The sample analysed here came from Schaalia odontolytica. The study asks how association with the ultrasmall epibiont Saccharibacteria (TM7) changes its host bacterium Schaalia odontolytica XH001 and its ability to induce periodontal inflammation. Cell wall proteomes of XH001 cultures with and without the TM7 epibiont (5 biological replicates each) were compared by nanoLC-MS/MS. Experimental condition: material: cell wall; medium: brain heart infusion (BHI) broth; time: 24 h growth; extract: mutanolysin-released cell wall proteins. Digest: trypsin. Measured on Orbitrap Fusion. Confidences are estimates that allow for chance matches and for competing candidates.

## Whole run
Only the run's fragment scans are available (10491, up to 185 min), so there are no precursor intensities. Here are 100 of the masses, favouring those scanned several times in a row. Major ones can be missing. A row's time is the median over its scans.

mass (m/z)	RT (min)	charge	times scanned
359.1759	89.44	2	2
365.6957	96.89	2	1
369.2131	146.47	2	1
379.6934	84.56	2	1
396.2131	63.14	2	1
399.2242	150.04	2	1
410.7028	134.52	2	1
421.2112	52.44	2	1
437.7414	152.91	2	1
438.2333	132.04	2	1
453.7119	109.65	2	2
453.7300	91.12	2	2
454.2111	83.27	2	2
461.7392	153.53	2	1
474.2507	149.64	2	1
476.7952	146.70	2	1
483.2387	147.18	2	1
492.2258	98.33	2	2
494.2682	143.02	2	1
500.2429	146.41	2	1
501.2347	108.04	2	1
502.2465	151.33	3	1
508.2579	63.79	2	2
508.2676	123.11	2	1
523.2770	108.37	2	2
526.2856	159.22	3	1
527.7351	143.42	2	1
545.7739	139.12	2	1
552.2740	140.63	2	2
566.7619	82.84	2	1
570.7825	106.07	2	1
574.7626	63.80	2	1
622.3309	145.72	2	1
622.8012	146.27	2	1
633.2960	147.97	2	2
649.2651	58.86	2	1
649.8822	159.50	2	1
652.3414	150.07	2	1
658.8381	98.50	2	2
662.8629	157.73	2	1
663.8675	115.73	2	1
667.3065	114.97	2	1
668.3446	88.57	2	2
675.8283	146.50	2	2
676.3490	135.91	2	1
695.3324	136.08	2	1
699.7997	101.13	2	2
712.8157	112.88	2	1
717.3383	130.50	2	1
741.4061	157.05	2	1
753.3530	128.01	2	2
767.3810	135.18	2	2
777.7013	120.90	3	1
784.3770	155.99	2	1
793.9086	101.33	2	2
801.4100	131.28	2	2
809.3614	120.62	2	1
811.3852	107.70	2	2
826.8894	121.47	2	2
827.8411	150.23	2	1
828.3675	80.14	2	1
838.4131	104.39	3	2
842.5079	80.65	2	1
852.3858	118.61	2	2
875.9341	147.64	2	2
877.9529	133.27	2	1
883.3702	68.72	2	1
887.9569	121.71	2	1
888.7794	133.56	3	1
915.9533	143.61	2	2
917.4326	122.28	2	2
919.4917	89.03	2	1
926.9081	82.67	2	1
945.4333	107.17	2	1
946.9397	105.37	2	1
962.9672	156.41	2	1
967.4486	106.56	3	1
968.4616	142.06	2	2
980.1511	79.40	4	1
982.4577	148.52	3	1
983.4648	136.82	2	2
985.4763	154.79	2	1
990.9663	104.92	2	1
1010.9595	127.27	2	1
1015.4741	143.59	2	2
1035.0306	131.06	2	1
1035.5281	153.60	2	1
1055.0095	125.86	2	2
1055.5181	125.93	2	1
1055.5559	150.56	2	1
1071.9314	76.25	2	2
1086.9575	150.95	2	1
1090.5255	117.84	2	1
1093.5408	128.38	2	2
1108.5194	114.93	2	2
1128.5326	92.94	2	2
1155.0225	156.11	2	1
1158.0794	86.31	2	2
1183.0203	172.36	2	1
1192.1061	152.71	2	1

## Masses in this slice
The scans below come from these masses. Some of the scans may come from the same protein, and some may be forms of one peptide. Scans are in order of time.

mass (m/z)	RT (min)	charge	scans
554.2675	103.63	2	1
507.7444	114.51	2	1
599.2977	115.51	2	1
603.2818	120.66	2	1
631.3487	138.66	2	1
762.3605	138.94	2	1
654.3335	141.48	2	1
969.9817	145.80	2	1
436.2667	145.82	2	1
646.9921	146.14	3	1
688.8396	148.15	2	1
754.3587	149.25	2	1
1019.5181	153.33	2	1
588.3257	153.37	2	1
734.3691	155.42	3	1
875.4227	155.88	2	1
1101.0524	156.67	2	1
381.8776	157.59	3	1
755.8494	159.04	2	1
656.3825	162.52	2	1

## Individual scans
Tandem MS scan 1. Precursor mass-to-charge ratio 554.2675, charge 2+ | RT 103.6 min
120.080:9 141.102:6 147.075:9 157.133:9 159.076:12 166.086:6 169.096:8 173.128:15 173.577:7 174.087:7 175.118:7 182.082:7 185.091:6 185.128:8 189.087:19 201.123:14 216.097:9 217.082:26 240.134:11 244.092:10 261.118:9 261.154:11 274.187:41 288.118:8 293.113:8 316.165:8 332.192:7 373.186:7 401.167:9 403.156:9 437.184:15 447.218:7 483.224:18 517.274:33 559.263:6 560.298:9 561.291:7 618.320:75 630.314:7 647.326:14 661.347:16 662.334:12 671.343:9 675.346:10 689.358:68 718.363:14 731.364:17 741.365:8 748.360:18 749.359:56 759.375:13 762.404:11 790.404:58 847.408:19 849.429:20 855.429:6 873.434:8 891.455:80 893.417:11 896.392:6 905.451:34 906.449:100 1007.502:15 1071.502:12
Peptide matches:
  SETTATGADVR (secure)
Annotation:
- 175.12: y1
- 189.09: a2
- 217.08: b2
- 244.09: GAD internal
- 274.19: y2
- 401.17: b4-H2O
- 517.27: y5
- 618.32: y6
- 671.34: y7-H2O
- 689.36: y7
- 790.40: y8
- 873.43: y9-H2O
- 891.46: y9

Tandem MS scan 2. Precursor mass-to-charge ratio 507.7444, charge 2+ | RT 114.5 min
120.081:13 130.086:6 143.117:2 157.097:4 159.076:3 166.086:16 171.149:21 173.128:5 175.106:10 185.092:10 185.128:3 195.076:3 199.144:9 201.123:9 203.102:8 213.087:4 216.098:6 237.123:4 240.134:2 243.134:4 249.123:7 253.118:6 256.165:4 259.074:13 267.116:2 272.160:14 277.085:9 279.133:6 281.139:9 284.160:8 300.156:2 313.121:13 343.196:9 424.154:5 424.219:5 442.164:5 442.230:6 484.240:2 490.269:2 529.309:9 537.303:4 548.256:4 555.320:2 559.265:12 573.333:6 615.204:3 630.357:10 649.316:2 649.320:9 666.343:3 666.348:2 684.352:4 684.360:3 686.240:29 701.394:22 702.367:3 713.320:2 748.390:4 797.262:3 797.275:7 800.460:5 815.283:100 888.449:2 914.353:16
Peptide matches:
  TTVTGIEM[Oxidation]F (secure)
Annotation:
- 120.08: imm F
- 166.09: y1
- 175.11: a2
- 185.09: b2-H2O
- 203.10: b2
- 249.12: y2-CH4SO
- 272.16: TGI internal
- 284.16: b3-H2O
- 300.16: GIE internal
- 313.12: y2
- 424.15: y3-H2O
- 442.16: y3
- 442.23: b5-H2O
- 555.32: b6-H2O
- 649.32: y6-CH4SO
- 684.36: b7-H2O
- 702.37: b7
- 713.32: y6
- 748.39: y7-CH4SO

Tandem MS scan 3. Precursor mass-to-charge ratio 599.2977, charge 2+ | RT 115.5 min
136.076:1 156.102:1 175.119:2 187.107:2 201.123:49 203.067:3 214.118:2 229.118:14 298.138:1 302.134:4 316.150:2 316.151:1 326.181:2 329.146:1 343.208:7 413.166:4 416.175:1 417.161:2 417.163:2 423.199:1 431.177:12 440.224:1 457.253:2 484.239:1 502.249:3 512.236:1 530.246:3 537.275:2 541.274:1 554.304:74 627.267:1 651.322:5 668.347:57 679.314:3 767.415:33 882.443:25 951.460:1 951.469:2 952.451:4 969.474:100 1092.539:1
Peptide matches:
  DISDVNPNPAR (secure)
Annotation:
- 175.12: y1
- 201.12: a2
- 203.07: SD internal
- 214.12: VN internal
- 229.12: b2
- 298.14: b3-H2O
- 302.13: SDV internal
- 316.15: b3
- 326.18: y3-NH3
- 329.15: DVN internal
- 343.21: y3
- 413.17: b4-H2O
- 416.18: SDVN internal
- 423.20: NPNP internal
- 431.18: b4
- 440.22: y4-NH3
- 457.25: y4
- 502.25: a5
- 512.24: b5-H2O
- 530.25: b5
- 537.28: y5-NH3
- 554.30: y5
- 627.27: b6-NH3
- 651.32: y6-NH3
- 668.35: y6
- 767.42: y7
- 882.44: y8
- 951.46: y9-H2O
- 969.47: y9

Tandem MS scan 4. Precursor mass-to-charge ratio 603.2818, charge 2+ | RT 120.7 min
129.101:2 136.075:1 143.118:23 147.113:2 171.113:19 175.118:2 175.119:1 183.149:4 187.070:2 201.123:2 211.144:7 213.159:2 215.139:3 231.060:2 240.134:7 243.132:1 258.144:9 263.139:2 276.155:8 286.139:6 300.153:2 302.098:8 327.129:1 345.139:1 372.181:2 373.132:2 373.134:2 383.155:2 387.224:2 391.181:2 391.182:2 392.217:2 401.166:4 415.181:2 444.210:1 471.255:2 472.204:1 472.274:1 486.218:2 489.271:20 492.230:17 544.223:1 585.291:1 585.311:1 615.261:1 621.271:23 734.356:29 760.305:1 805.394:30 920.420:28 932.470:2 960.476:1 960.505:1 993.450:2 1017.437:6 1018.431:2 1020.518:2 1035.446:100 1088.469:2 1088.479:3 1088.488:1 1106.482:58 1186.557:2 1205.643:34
Peptide matches:
  VADDALETDEK (secure)
Annotation:
- 129.10: y1-H2O
- 143.12: a2
- 147.11: y1
- 171.11: b2
- 187.07: AD internal
- 215.14: LE-CO internal
- 231.06: DD internal
- 243.13: LE internal
- 258.14: a3
- 276.16: y2
- 286.14: b3
- 300.15: DAL internal
- 302.10: ADD internal
- 373.13: ADDA internal
- 383.16: b4-H2O
- 391.18: y3
- 401.17: b4
- 415.18: DDAL internal
- 444.21: a5
- 472.20: b5
- 492.23: y4
- 585.29: b6
- 621.27: y5
- 734.36: y6
- 805.39: y7
- 920.42: y8
- 1017.44: y9-H2O
- 1035.45: y9
- 1088.48: y10-H2O
- 1106.48: y10

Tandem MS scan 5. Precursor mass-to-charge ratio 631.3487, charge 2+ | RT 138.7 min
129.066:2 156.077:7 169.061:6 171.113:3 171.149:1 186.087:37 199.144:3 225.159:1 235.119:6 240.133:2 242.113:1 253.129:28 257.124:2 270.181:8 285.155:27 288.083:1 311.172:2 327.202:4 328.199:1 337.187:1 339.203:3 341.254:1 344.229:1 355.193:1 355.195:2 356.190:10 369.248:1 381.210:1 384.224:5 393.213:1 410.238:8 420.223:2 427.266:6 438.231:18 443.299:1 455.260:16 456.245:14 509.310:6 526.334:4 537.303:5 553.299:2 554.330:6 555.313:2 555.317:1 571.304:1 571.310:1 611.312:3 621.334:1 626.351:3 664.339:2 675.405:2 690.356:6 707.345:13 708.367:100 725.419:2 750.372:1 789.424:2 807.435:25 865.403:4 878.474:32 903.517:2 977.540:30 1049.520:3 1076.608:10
Peptide matches:
  GQVVAVPGSITPH (secure)
Annotation:
- 156.08: y1
- 169.06: b2-NH3
- 171.11: VA internal
- 171.15: VV-CO internal
- 186.09: b2
- 199.14: VV internal
- 235.12: y2-H2O
- 242.11: PGS internal
- 253.13: y2
- 270.18: VVA internal
- 285.16: b3
- 327.20: QVV internal
- 355.20: PGSI internal
- 369.25: VVAV internal
- 384.22: b4
- 427.27: a5
- 438.23: b5-NH3
- 455.26: b5
- 456.25: PGSIT internal
- 526.33: a6
- 537.30: b6-NH3
- 553.30: PGSITP internal
- 554.33: b6
- 611.31: y6
- 690.36: y7-H2O
- 708.37: y7
- 789.42: y8-H2O
- 807.44: y8
- 878.47: y9
- 977.54: y10
- 1076.61: y11

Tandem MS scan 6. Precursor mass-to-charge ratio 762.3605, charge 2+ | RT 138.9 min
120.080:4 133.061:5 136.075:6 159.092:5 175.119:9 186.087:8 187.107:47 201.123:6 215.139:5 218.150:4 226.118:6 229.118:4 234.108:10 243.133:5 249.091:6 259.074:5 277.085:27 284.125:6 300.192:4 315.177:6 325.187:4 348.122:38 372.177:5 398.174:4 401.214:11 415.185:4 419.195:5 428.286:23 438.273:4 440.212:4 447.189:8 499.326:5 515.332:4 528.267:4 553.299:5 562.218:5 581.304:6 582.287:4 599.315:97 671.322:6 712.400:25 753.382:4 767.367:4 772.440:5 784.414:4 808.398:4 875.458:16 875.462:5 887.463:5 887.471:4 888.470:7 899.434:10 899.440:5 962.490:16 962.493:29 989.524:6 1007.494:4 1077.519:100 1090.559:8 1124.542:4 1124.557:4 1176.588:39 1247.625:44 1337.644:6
Peptide matches:
  M[Oxidation]EAVDSYIPTPER (secure)
Annotation:
- 136.08: imm Y
- 175.12: y1
- 249.09: a2
- 259.07: b2-H2O
- 277.09: b2
- 284.13: b3-CH4SO
- 348.12: b3
- 401.21: y3
- 419.20: a4
- 447.19: b4
- 562.22: b5
- 581.30: y5-H2O
- 582.29: y5-NH3
- 599.32: y5
- 712.40: y6
- 875.46: y7
- 962.49: y8
- 1077.52: y9
- 1176.59: y10
- 1247.63: y11

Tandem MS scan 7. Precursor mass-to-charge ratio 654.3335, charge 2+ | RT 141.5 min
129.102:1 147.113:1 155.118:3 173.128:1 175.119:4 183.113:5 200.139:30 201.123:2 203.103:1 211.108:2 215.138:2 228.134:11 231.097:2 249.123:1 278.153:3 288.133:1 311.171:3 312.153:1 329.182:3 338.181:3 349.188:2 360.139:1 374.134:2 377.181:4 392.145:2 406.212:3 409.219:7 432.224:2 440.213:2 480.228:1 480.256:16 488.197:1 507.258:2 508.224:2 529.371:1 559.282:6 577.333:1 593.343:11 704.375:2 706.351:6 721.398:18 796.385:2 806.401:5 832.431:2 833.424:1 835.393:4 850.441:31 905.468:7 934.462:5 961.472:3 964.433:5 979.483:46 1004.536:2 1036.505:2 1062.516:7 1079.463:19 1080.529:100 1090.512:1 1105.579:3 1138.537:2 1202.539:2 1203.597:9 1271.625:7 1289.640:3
Peptide matches:
  NLTEEQIAAYR (secure)
Annotation:
- 175.12: y1
- 200.14: a2
- 203.10: TE-CO internal
- 211.11: b2-NH3
- 215.14: LT internal
- 228.13: b2
- 231.10: TE internal
- 311.17: b3-H2O
- 312.15: b3-NH3
- 329.18: b3
- 338.18: y2
- 360.14: TEE internal
- 409.22: y3
- 440.21: b4-H2O
- 480.26: y4
- 488.20: TEEQ internal
- 593.34: y5
- 704.38: y6-NH3
- 721.40: y6
- 832.43: y7-H2O
- 850.44: y7
- 961.47: y8-H2O
- 979.48: y8
- 1062.52: y9-H2O
- 1080.53: y9

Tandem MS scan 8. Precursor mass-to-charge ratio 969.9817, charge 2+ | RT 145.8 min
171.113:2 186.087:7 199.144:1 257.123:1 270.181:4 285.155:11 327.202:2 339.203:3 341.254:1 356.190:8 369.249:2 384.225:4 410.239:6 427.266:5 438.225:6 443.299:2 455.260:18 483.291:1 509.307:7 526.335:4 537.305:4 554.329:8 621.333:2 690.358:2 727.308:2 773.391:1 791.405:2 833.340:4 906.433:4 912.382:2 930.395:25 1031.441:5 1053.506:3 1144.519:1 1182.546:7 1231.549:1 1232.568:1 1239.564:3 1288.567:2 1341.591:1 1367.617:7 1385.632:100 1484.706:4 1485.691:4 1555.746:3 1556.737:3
Compared with scan 5, this peptide measures about 677.27 Da heavier. Shared peaks include scan 5's b2, b3, b4, b5 and b6. Moved by the same mass: scan 5's y1 to 833.34 (y7 here), y2 to 930.40 (y8 here), y6 to 1288.57 (y12 here), y7 to 1385.63 (y13 here), y8 to 1484.71 (y14 here).
Peptide matches:
  GQVVAVPGSITPHTDFEGQ (secure)
Annotation:
- 171.11: VA internal
- 186.09: b2
- 199.14: VV internal
- 270.18: VVA internal
- 285.16: b3
- 327.20: QVV internal
- 369.25: VVAV internal
- 384.23: b4
- 427.27: a5
- 455.26: b5
- 526.34: a6
- 537.31: b6-NH3
- 554.33: b6
- 727.31: PHTDFE internal
- 833.34: y7
- 912.38: y8-H2O
- 930.40: y8
- 1031.44: y9
- 1144.52: y10
- 1231.55: y11
- 1288.57: y12
- 1367.62: y13-H2O
- 1385.63: y13
- 1484.71: y14
- 1555.75: y15
- 1556.74: y15 13C

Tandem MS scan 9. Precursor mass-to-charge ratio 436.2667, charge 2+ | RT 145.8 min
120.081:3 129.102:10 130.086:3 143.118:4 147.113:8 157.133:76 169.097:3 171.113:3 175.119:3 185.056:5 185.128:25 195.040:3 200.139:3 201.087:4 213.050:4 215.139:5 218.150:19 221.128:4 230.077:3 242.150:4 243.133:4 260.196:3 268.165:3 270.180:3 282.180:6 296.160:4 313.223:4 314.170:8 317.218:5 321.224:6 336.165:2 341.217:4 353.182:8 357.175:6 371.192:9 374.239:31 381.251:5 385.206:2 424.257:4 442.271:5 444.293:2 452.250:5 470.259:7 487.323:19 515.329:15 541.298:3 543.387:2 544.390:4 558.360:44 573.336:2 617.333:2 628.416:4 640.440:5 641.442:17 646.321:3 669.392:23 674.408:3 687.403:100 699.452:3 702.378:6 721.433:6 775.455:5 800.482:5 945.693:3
Peptide matches:
  ALEAIGVAK (secure)
Annotation:
- 129.10: y1-H2O
- 130.09: y1-NH3
- 143.12: IG-CO internal
- 147.11: y1
- 157.13: a2
- 171.11: IG internal
- 185.13: b2
- 200.14: y2-H2O
- 201.09: EA internal
- 215.14: LE-CO internal
- 218.15: y2
- 242.15: AIG internal
- 243.13: LE internal
- 270.18: IGV internal
- 296.16: b3-H2O
- 314.17: b3
- 317.22: y3
- 341.22: AIGV internal
- 371.19: EAIG internal
- 374.24: y4
- 385.21: b4
- 487.32: y5
- 558.36: y6
- 669.39: y7-H2O
- 687.40: y7
- 800.48: y8

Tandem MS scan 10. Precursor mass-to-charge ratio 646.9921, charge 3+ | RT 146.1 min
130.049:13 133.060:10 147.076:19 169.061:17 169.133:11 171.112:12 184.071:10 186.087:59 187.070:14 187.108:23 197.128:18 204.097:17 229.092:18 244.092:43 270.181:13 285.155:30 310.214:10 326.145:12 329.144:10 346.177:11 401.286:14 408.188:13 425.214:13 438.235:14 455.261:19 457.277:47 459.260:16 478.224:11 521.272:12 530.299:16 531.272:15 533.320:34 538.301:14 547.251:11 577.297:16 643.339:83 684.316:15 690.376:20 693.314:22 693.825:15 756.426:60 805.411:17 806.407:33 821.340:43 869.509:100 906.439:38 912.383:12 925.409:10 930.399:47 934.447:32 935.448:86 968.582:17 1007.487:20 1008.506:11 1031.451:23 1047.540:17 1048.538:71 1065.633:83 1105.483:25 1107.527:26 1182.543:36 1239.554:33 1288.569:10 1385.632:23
Same neutral mass as scan 8, at another charge and at about the same time. The peaks in common include that scan's b2, b3, b5, y8, y9, y12 and y13.
Peptide matches:
  GQVVAVPGSITPHTDFEGQ (secure)
Annotation:
- 130.05: y1-NH3
- 147.08: y1
- 169.06: b2-NH3
- 186.09: b2
- 187.07: y2-NH3
- 204.10: y2
- 270.18: VVA internal
- 285.16: b3
- 438.24: b5-NH3
- 455.26: b5
- 684.32: y13-H2O++
- 693.31: y13++
- 912.38: y8-H2O
- 930.40: y8
- 1031.45: y9
- 1288.57: y12
- 1385.63: y13

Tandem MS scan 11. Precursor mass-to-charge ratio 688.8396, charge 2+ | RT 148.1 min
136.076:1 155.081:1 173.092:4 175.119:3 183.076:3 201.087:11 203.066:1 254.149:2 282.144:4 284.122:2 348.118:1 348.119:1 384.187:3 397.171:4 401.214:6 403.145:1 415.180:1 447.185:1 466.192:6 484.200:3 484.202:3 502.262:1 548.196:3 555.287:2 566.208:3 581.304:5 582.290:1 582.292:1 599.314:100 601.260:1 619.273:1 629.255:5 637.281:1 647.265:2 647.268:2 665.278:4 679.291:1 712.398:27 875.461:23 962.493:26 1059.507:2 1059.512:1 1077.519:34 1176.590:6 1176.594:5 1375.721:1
Relative to scan 6, this peptide measures about 147.04 Da lighter. The peaks in common include scan 6's y1, y3, y5, y6, y7, y8, y9 and y10. Moved by the same mass: scan 6's b5 to 415.18 (b4 here).
Peptide matches:
  EAVDSYIPTPER (secure)
Annotation:
- 136.08: imm Y
- 173.09: a2
- 175.12: y1
- 183.08: b2-H2O
- 201.09: b2
- 203.07: DS internal
- 282.14: b3-H2O
- 384.19: y3-NH3
- 397.17: b4-H2O
- 401.21: y3
- 415.18: b4
- 484.20: b5-H2O
- 502.26: y4
- 581.30: y5-H2O
- 582.29: y5-NH3
- 599.31: y5
- 637.28: a6
- 647.27: b6-H2O
- 665.28: b6
- 712.40: y6
- 875.46: y7
- 962.49: y8
- 1059.51: y9-H2O
- 1077.52: y9
- 1176.59: y10

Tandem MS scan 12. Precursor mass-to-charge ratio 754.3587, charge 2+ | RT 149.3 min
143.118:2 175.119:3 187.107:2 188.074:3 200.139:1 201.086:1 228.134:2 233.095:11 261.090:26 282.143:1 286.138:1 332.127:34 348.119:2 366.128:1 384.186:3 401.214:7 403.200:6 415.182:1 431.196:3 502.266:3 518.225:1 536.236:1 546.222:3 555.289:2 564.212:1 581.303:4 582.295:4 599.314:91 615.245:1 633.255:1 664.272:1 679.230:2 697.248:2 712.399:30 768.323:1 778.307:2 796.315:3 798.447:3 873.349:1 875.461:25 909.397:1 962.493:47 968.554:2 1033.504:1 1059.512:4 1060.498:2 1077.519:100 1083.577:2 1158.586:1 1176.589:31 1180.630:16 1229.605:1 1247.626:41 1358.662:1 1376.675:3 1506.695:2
Compared with scan 6, the neutral mass is about 16.00 Da lighter. Recurring here: that scan's y3, y5, y6, y7, y8, y9, y10 and y11. Shifted by that mass: scan 6's b3 to 332.13, b4 to 431.20, b5 to 546.22.
Peptide matches:
  MEAVDSYIPTPER (secure)
Annotation:
- 175.12: y1
- 201.09: EA internal
- 233.10: a2
- 261.09: b2
- 286.14: AVD internal
- 332.13: b3
- 348.12: DSY-H2O internal
- 366.13: DSY internal
- 384.19: y3-NH3
- 401.21: y3
- 403.20: a4
- 415.18: EAVD internal
- 431.20: b4
- 502.27: y4
- 518.23: a5
- 546.22: b5
- 581.30: y5-H2O
- 599.31: y5
- 615.25: b6-H2O
- 633.26: b6
- 712.40: y6
- 768.32: a7
- 778.31: b7-H2O
- 796.32: b7
- 875.46: y7
- 909.40: b8
- 962.49: y8
- 1059.51: y9-H2O
- 1060.50: y9-NH3
- 1077.52: y9
- 1158.59: y10-H2O
- 1176.59: y10
- 1229.61: y11-H2O
- 1247.63: y11
- 1358.66: y12-H2O
- 1376.68: y12

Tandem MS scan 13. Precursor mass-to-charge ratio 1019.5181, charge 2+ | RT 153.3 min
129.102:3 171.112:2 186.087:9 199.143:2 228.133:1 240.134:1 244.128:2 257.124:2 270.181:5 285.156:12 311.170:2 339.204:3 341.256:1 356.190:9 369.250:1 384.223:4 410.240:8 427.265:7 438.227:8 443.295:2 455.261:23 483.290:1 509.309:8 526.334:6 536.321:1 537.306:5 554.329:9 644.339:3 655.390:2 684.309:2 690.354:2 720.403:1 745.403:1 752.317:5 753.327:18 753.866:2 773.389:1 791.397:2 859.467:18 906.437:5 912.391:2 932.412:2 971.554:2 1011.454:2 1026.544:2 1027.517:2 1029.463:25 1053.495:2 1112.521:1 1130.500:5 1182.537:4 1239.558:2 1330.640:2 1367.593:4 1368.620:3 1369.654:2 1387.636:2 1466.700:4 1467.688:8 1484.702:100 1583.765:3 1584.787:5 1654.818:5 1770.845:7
Compared with scan 10, this peptide measures about 99.07 Da heavier. Recurring here: that scan's b2, b3 and b5. Moved by the same mass: that scan's y8 to 1029.46 (y9 here), y9 to 1130.50 (y10 here), y12 to 1387.64 (y13 here), y13 to 1484.70 (y14 here).
Peptide matches:
  GQVVAVPGSITPHTDFEGQV (secure)
Annotation:
- 171.11: VA internal
- 186.09: b2
- 199.14: VV internal
- 228.13: y2-H2O
- 270.18: VVA internal
- 285.16: b3
- 369.25: VVAV internal
- 384.22: b4
- 427.27: a5
- 455.26: b5
- 526.33: a6
- 536.32: b6-H2O
- 537.31: b6-NH3
- 554.33: b6
- 932.41: y8
- 1011.45: y9-H2O
- 1029.46: y9
- 1130.50: y10
- 1330.64: y12
- 1387.64: y13
- 1466.70: y14-H2O
- 1467.69: y14-NH3
- 1484.70: y14
- 1583.77: y15
- 1654.82: y16

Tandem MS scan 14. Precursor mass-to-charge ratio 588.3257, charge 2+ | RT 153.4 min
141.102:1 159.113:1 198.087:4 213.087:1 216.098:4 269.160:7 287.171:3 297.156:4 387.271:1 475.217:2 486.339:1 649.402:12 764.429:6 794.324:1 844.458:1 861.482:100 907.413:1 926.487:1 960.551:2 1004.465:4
Peptide matches:
  AGSVPDYVIVR (secure)
Annotation:
- 198.09: b3-H2O
- 213.09: PD internal
- 216.10: b3
- 297.16: b4-H2O
- 387.27: y3
- 475.22: VPDY internal
- 486.34: y4
- 649.40: y5
- 764.43: y6
- 844.46: y7-NH3
- 861.48: y7
- 960.55: y8

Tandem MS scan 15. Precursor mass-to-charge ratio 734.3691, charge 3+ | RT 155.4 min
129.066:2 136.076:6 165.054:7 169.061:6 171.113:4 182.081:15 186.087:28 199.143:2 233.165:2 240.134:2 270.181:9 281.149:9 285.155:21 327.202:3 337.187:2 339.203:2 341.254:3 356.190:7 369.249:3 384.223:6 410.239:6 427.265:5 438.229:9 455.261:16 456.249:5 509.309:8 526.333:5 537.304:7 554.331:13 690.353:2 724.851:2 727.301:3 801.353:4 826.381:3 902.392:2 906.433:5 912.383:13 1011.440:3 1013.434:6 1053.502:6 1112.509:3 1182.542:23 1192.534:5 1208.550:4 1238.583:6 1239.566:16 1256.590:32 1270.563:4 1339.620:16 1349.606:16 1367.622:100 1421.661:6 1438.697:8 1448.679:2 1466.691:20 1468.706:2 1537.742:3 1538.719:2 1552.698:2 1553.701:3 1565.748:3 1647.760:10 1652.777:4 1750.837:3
Relative to scan 13, the neutral mass is about 163.06 Da heavier. Recurring here: that scan's b2, b3, b4, b5 and b6. Moved by the same mass: that scan's y9 to 1192.53 (y10 here), y14 to 1647.76 (y15 here).
Peptide matches:
  GQVVAVPGSITPHTDFEGQVY (probable)
Annotation:
- 136.08: imm Y
- 169.06: b2-NH3
- 182.08: y1
- 186.09: b2
- 270.18: VVA internal
- 281.15: y2
- 285.16: b3
- 327.20: QVV internal
- 369.25: VVAV internal
- 384.22: b4
- 427.27: a5
- 455.26: b5
- 526.33: a6
- 537.30: b6-NH3
- 554.33: b6
- 727.30: PHTDFE internal
- 1192.53: y10
- 1647.76: y15

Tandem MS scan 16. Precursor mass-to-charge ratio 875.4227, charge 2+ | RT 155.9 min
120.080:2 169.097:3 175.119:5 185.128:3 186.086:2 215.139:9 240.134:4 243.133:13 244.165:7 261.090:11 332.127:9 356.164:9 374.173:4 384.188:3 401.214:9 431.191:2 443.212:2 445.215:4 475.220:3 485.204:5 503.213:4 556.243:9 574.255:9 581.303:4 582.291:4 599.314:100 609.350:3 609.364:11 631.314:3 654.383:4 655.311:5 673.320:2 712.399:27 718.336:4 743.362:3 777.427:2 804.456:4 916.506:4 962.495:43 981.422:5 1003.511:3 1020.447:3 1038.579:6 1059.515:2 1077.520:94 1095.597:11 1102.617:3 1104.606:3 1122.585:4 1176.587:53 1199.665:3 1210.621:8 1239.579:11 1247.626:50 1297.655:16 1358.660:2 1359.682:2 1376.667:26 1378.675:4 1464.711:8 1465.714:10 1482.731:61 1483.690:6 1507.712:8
Against scan 12, this peptide measures about 242.13 Da heavier. Shared peaks include that scan's y3, y5, y6, y8, y9, y10, y11 and y12. Shifted by that mass: scan 12's b2 to 503.21 (b4 here), b3 to 574.26 (b5 here), b4 to 673.32 (b6 here).
Peptide matches:
  ELMEAVDSYIPTPER (secure)
Annotation:
- 175.12: y1
- 215.14: a2
- 243.13: b2
- 261.09: ME internal
- 332.13: MEA internal
- 356.16: b3-H2O
- 374.17: b3
- 384.19: y3-NH3
- 401.21: y3
- 445.22: LMEA internal
- 475.22: a4
- 485.20: b4-H2O
- 503.21: b4
- 556.24: b5-H2O
- 574.26: b5
- 581.30: y5-H2O
- 582.29: y5-NH3
- 599.31: y5
- 655.31: b6-H2O
- 673.32: b6
- 712.40: y6
- 962.50: y8
- 1059.52: y9-H2O
- 1077.52: y9
- 1176.59: y10
- 1247.63: y11
- 1358.66: y12-H2O
- 1376.67: y12
- 1507.71: y13

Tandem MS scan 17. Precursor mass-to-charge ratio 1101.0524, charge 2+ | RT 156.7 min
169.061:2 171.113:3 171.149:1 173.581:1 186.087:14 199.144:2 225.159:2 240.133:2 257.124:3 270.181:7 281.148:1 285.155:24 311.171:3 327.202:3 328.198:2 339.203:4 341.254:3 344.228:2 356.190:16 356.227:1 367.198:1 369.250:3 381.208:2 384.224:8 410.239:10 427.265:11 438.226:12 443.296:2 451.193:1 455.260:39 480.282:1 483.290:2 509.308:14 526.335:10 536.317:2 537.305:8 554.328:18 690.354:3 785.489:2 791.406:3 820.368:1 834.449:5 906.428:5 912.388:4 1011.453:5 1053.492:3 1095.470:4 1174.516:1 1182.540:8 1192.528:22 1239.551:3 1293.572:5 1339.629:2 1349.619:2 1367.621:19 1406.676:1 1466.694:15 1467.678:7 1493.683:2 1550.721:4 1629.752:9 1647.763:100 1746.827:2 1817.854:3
Same neutral mass as scan 15, at another charge. The peaks in common include scan 15's b2, b3, b4, b5, b6, y2, y10 and y15.
Peptide matches:
  GQVVAVPGSITPHTDFEGQVY (secure)
Annotation:
- 169.06: b2-NH3
- 171.11: VA internal
- 171.15: VV-CO internal
- 186.09: b2
- 199.14: VV internal
- 270.18: VVA internal
- 281.15: y2
- 285.16: b3
- 327.20: QVV internal
- 356.23: a4
- 367.20: b4-NH3
- 369.25: VVAV internal
- 384.22: b4
- 427.27: a5
- 451.19: PHTD internal
- 455.26: b5
- 526.34: a6
- 536.32: b6-H2O
- 537.31: b6-NH3
- 554.33: b6
- 1095.47: y9
- 1174.52: y10-H2O
- 1192.53: y10
- 1293.57: y11
- 1493.68: y13
- 1550.72: y14
- 1629.75: y15-H2O
- 1647.76: y15
- 1746.83: y16
- 1817.85: y17

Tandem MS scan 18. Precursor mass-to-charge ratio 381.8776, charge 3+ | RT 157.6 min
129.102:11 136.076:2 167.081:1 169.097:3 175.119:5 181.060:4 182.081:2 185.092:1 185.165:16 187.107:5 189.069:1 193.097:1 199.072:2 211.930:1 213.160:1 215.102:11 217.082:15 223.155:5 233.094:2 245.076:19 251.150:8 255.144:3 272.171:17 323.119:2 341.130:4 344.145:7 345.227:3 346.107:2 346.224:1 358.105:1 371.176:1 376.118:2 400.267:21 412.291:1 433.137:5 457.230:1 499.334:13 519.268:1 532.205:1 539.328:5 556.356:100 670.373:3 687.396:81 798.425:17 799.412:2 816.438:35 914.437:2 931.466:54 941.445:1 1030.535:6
Peptide matches:
  IVDEMGVKPR (secure)
Annotation:
- 175.12: y1
- 185.17: a2
- 187.11: VD-CO internal
- 189.07: MG internal
- 213.16: b2
- 215.10: VD internal
- 217.08: DE-CO internal
- 245.08: DE internal
- 255.14: y2-NH3
- 272.17: y2
- 344.15: VDE internal
- 358.11: DEM-H2O internal
- 376.12: DEM internal
- 400.27: y3
- 433.14: DEMG internal
- 457.23: b4
- 499.33: y4
- 539.33: y5-NH3
- 556.36: y5
- 670.37: y6-NH3
- 687.40: y6
- 798.43: y7-H2O
- 799.41: y7-NH3
- 816.44: y7
- 914.44: y8-NH3
- 931.47: y8
- 1030.54: y9

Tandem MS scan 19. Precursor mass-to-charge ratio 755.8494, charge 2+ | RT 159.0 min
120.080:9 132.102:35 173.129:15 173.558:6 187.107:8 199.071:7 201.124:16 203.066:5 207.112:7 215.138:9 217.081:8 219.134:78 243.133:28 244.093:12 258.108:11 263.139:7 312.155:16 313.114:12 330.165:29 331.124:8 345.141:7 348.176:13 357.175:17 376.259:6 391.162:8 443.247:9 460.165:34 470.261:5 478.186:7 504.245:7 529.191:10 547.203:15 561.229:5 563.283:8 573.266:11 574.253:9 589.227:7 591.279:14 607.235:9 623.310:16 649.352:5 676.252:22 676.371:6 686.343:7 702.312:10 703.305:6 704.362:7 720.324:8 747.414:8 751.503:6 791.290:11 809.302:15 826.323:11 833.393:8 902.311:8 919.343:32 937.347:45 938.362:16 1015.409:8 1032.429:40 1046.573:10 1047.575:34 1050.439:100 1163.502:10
Peptide matches:
  DSQESFDQIIESL (secure)
Annotation:
- 120.08: imm F
- 132.10: y1
- 199.07: ES-H2O internal
- 201.12: y2-H2O
- 203.07: b2
- 215.14: IE-CO internal
- 217.08: ES internal
- 219.13: y2
- 243.13: IE internal
- 244.09: DQ internal
- 258.11: QE internal
- 313.11: b3-H2O
- 330.17: y3-H2O
- 331.12: b3
- 345.14: SQE internal
- 348.18: y3
- 357.18: DQI internal
- 391.16: FDQ internal
- 443.25: y4-H2O
- 460.17: b4
- 470.26: DQII internal
- 504.25: FDQI internal
- 529.19: b5-H2O
- 547.20: b5
- 676.25: b6-H2O
- 791.29: b7-H2O
- 809.30: b7
- 919.34: b8-H2O
- 937.35: b8
- 1032.43: b9-H2O
- 1050.44: b9
- 1163.50: b10

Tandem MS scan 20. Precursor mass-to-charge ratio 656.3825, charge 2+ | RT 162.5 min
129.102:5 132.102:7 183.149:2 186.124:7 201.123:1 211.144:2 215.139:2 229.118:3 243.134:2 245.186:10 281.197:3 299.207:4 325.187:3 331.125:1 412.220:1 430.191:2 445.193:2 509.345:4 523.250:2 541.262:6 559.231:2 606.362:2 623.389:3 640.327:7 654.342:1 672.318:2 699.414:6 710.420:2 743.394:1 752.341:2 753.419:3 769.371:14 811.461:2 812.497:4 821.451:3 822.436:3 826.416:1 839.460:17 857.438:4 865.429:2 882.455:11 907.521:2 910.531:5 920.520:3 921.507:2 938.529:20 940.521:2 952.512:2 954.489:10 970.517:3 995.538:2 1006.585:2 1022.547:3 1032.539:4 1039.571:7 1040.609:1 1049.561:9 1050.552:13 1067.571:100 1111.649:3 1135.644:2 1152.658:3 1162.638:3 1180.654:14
Peptide matches:
  GKLPINSEVEIL (secure)
Annotation:
- 132.10: y1
- 183.15: LP-CO internal
- 186.12: b2
- 201.12: EV-CO internal
- 211.14: LP internal
- 215.14: EI-CO internal
- 229.12: EV internal
- 243.13: EI internal
- 245.19: y2
- 281.20: b3-H2O
- 299.21: b3
- 325.19: PIN internal
- 331.13: NSE internal
- 412.22: PINS internal
- 430.19: NSEV internal
- 445.19: SEVE internal
- 509.35: b5
- 541.26: PINSE internal
- 606.36: b6-NH3
- 623.39: b6
- 640.33: PINSEV internal
- 710.42: b7
- 811.46: a8
- 821.45: b8-H2O
- 822.44: b8-NH3
- 839.46: b8
- 910.53: a9
- 920.52: b9-H2O
- 921.51: b9-NH3
- 938.53: b9
- 995.54: y9-H2O
- 1039.57: a10
- 1049.56: b10-H2O
- 1050.55: b10-NH3
- 1067.57: b10
- 1152.66: a11
- 1162.64: b11-H2O
- 1180.65: b11

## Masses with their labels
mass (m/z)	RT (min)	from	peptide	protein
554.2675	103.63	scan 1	SETTATGADVR	gltX
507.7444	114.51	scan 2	TTVTGIEM[Oxidation]F	tuf
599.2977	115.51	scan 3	DISDVNPNPAR	gltX
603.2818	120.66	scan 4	VADDALETDEK	gltX
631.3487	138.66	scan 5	GQVVAVPGSITPH	tuf
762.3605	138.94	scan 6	M[Oxidation]EAVDSYIPTPER	tuf
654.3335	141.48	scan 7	NLTEEQIAAYR	gltX
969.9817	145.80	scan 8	GQVVAVPGSITPHTDFEGQ	tuf
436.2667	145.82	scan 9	ALEAIGVAK	gltX
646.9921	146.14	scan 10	GQVVAVPGSITPHTDFEGQ	tuf
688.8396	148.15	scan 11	EAVDSYIPTPER	tuf
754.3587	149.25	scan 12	MEAVDSYIPTPER	tuf
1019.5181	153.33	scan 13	GQVVAVPGSITPHTDFEGQV	tuf
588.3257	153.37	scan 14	AGSVPDYVIVR	gltX
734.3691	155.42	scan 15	GQVVAVPGSITPHTDFEGQVY	tuf
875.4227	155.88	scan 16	ELMEAVDSYIPTPER	tuf
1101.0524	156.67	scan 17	GQVVAVPGSITPHTDFEGQVY	tuf
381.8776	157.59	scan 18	IVDEMGVKPR	gltX
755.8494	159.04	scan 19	DSQESFDQIIESL	gltX
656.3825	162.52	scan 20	GKLPINSEVEIL	tuf

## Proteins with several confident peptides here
- Scans 1, 3, 4, 7, 9, 14, 18 and 19: 8 peptides of Glutamate--tRNA ligase (gltX, A0A0V8RT08). These scans cover residues 2-12, 57-69, 142-152, 183-193, 235-243, 312-322, 400-410 and 449-458 of its 501 residues.
- Scans 2, 5, 6, 8, 10, 11, 12, 13, 15, 16, 17 and 20: 9 peptides of Elongation factor Tu (tuf, A0A0V8RY98). These scans cover residues 192-206, 236-247, 255-263 and 291-311 of its 395 residues.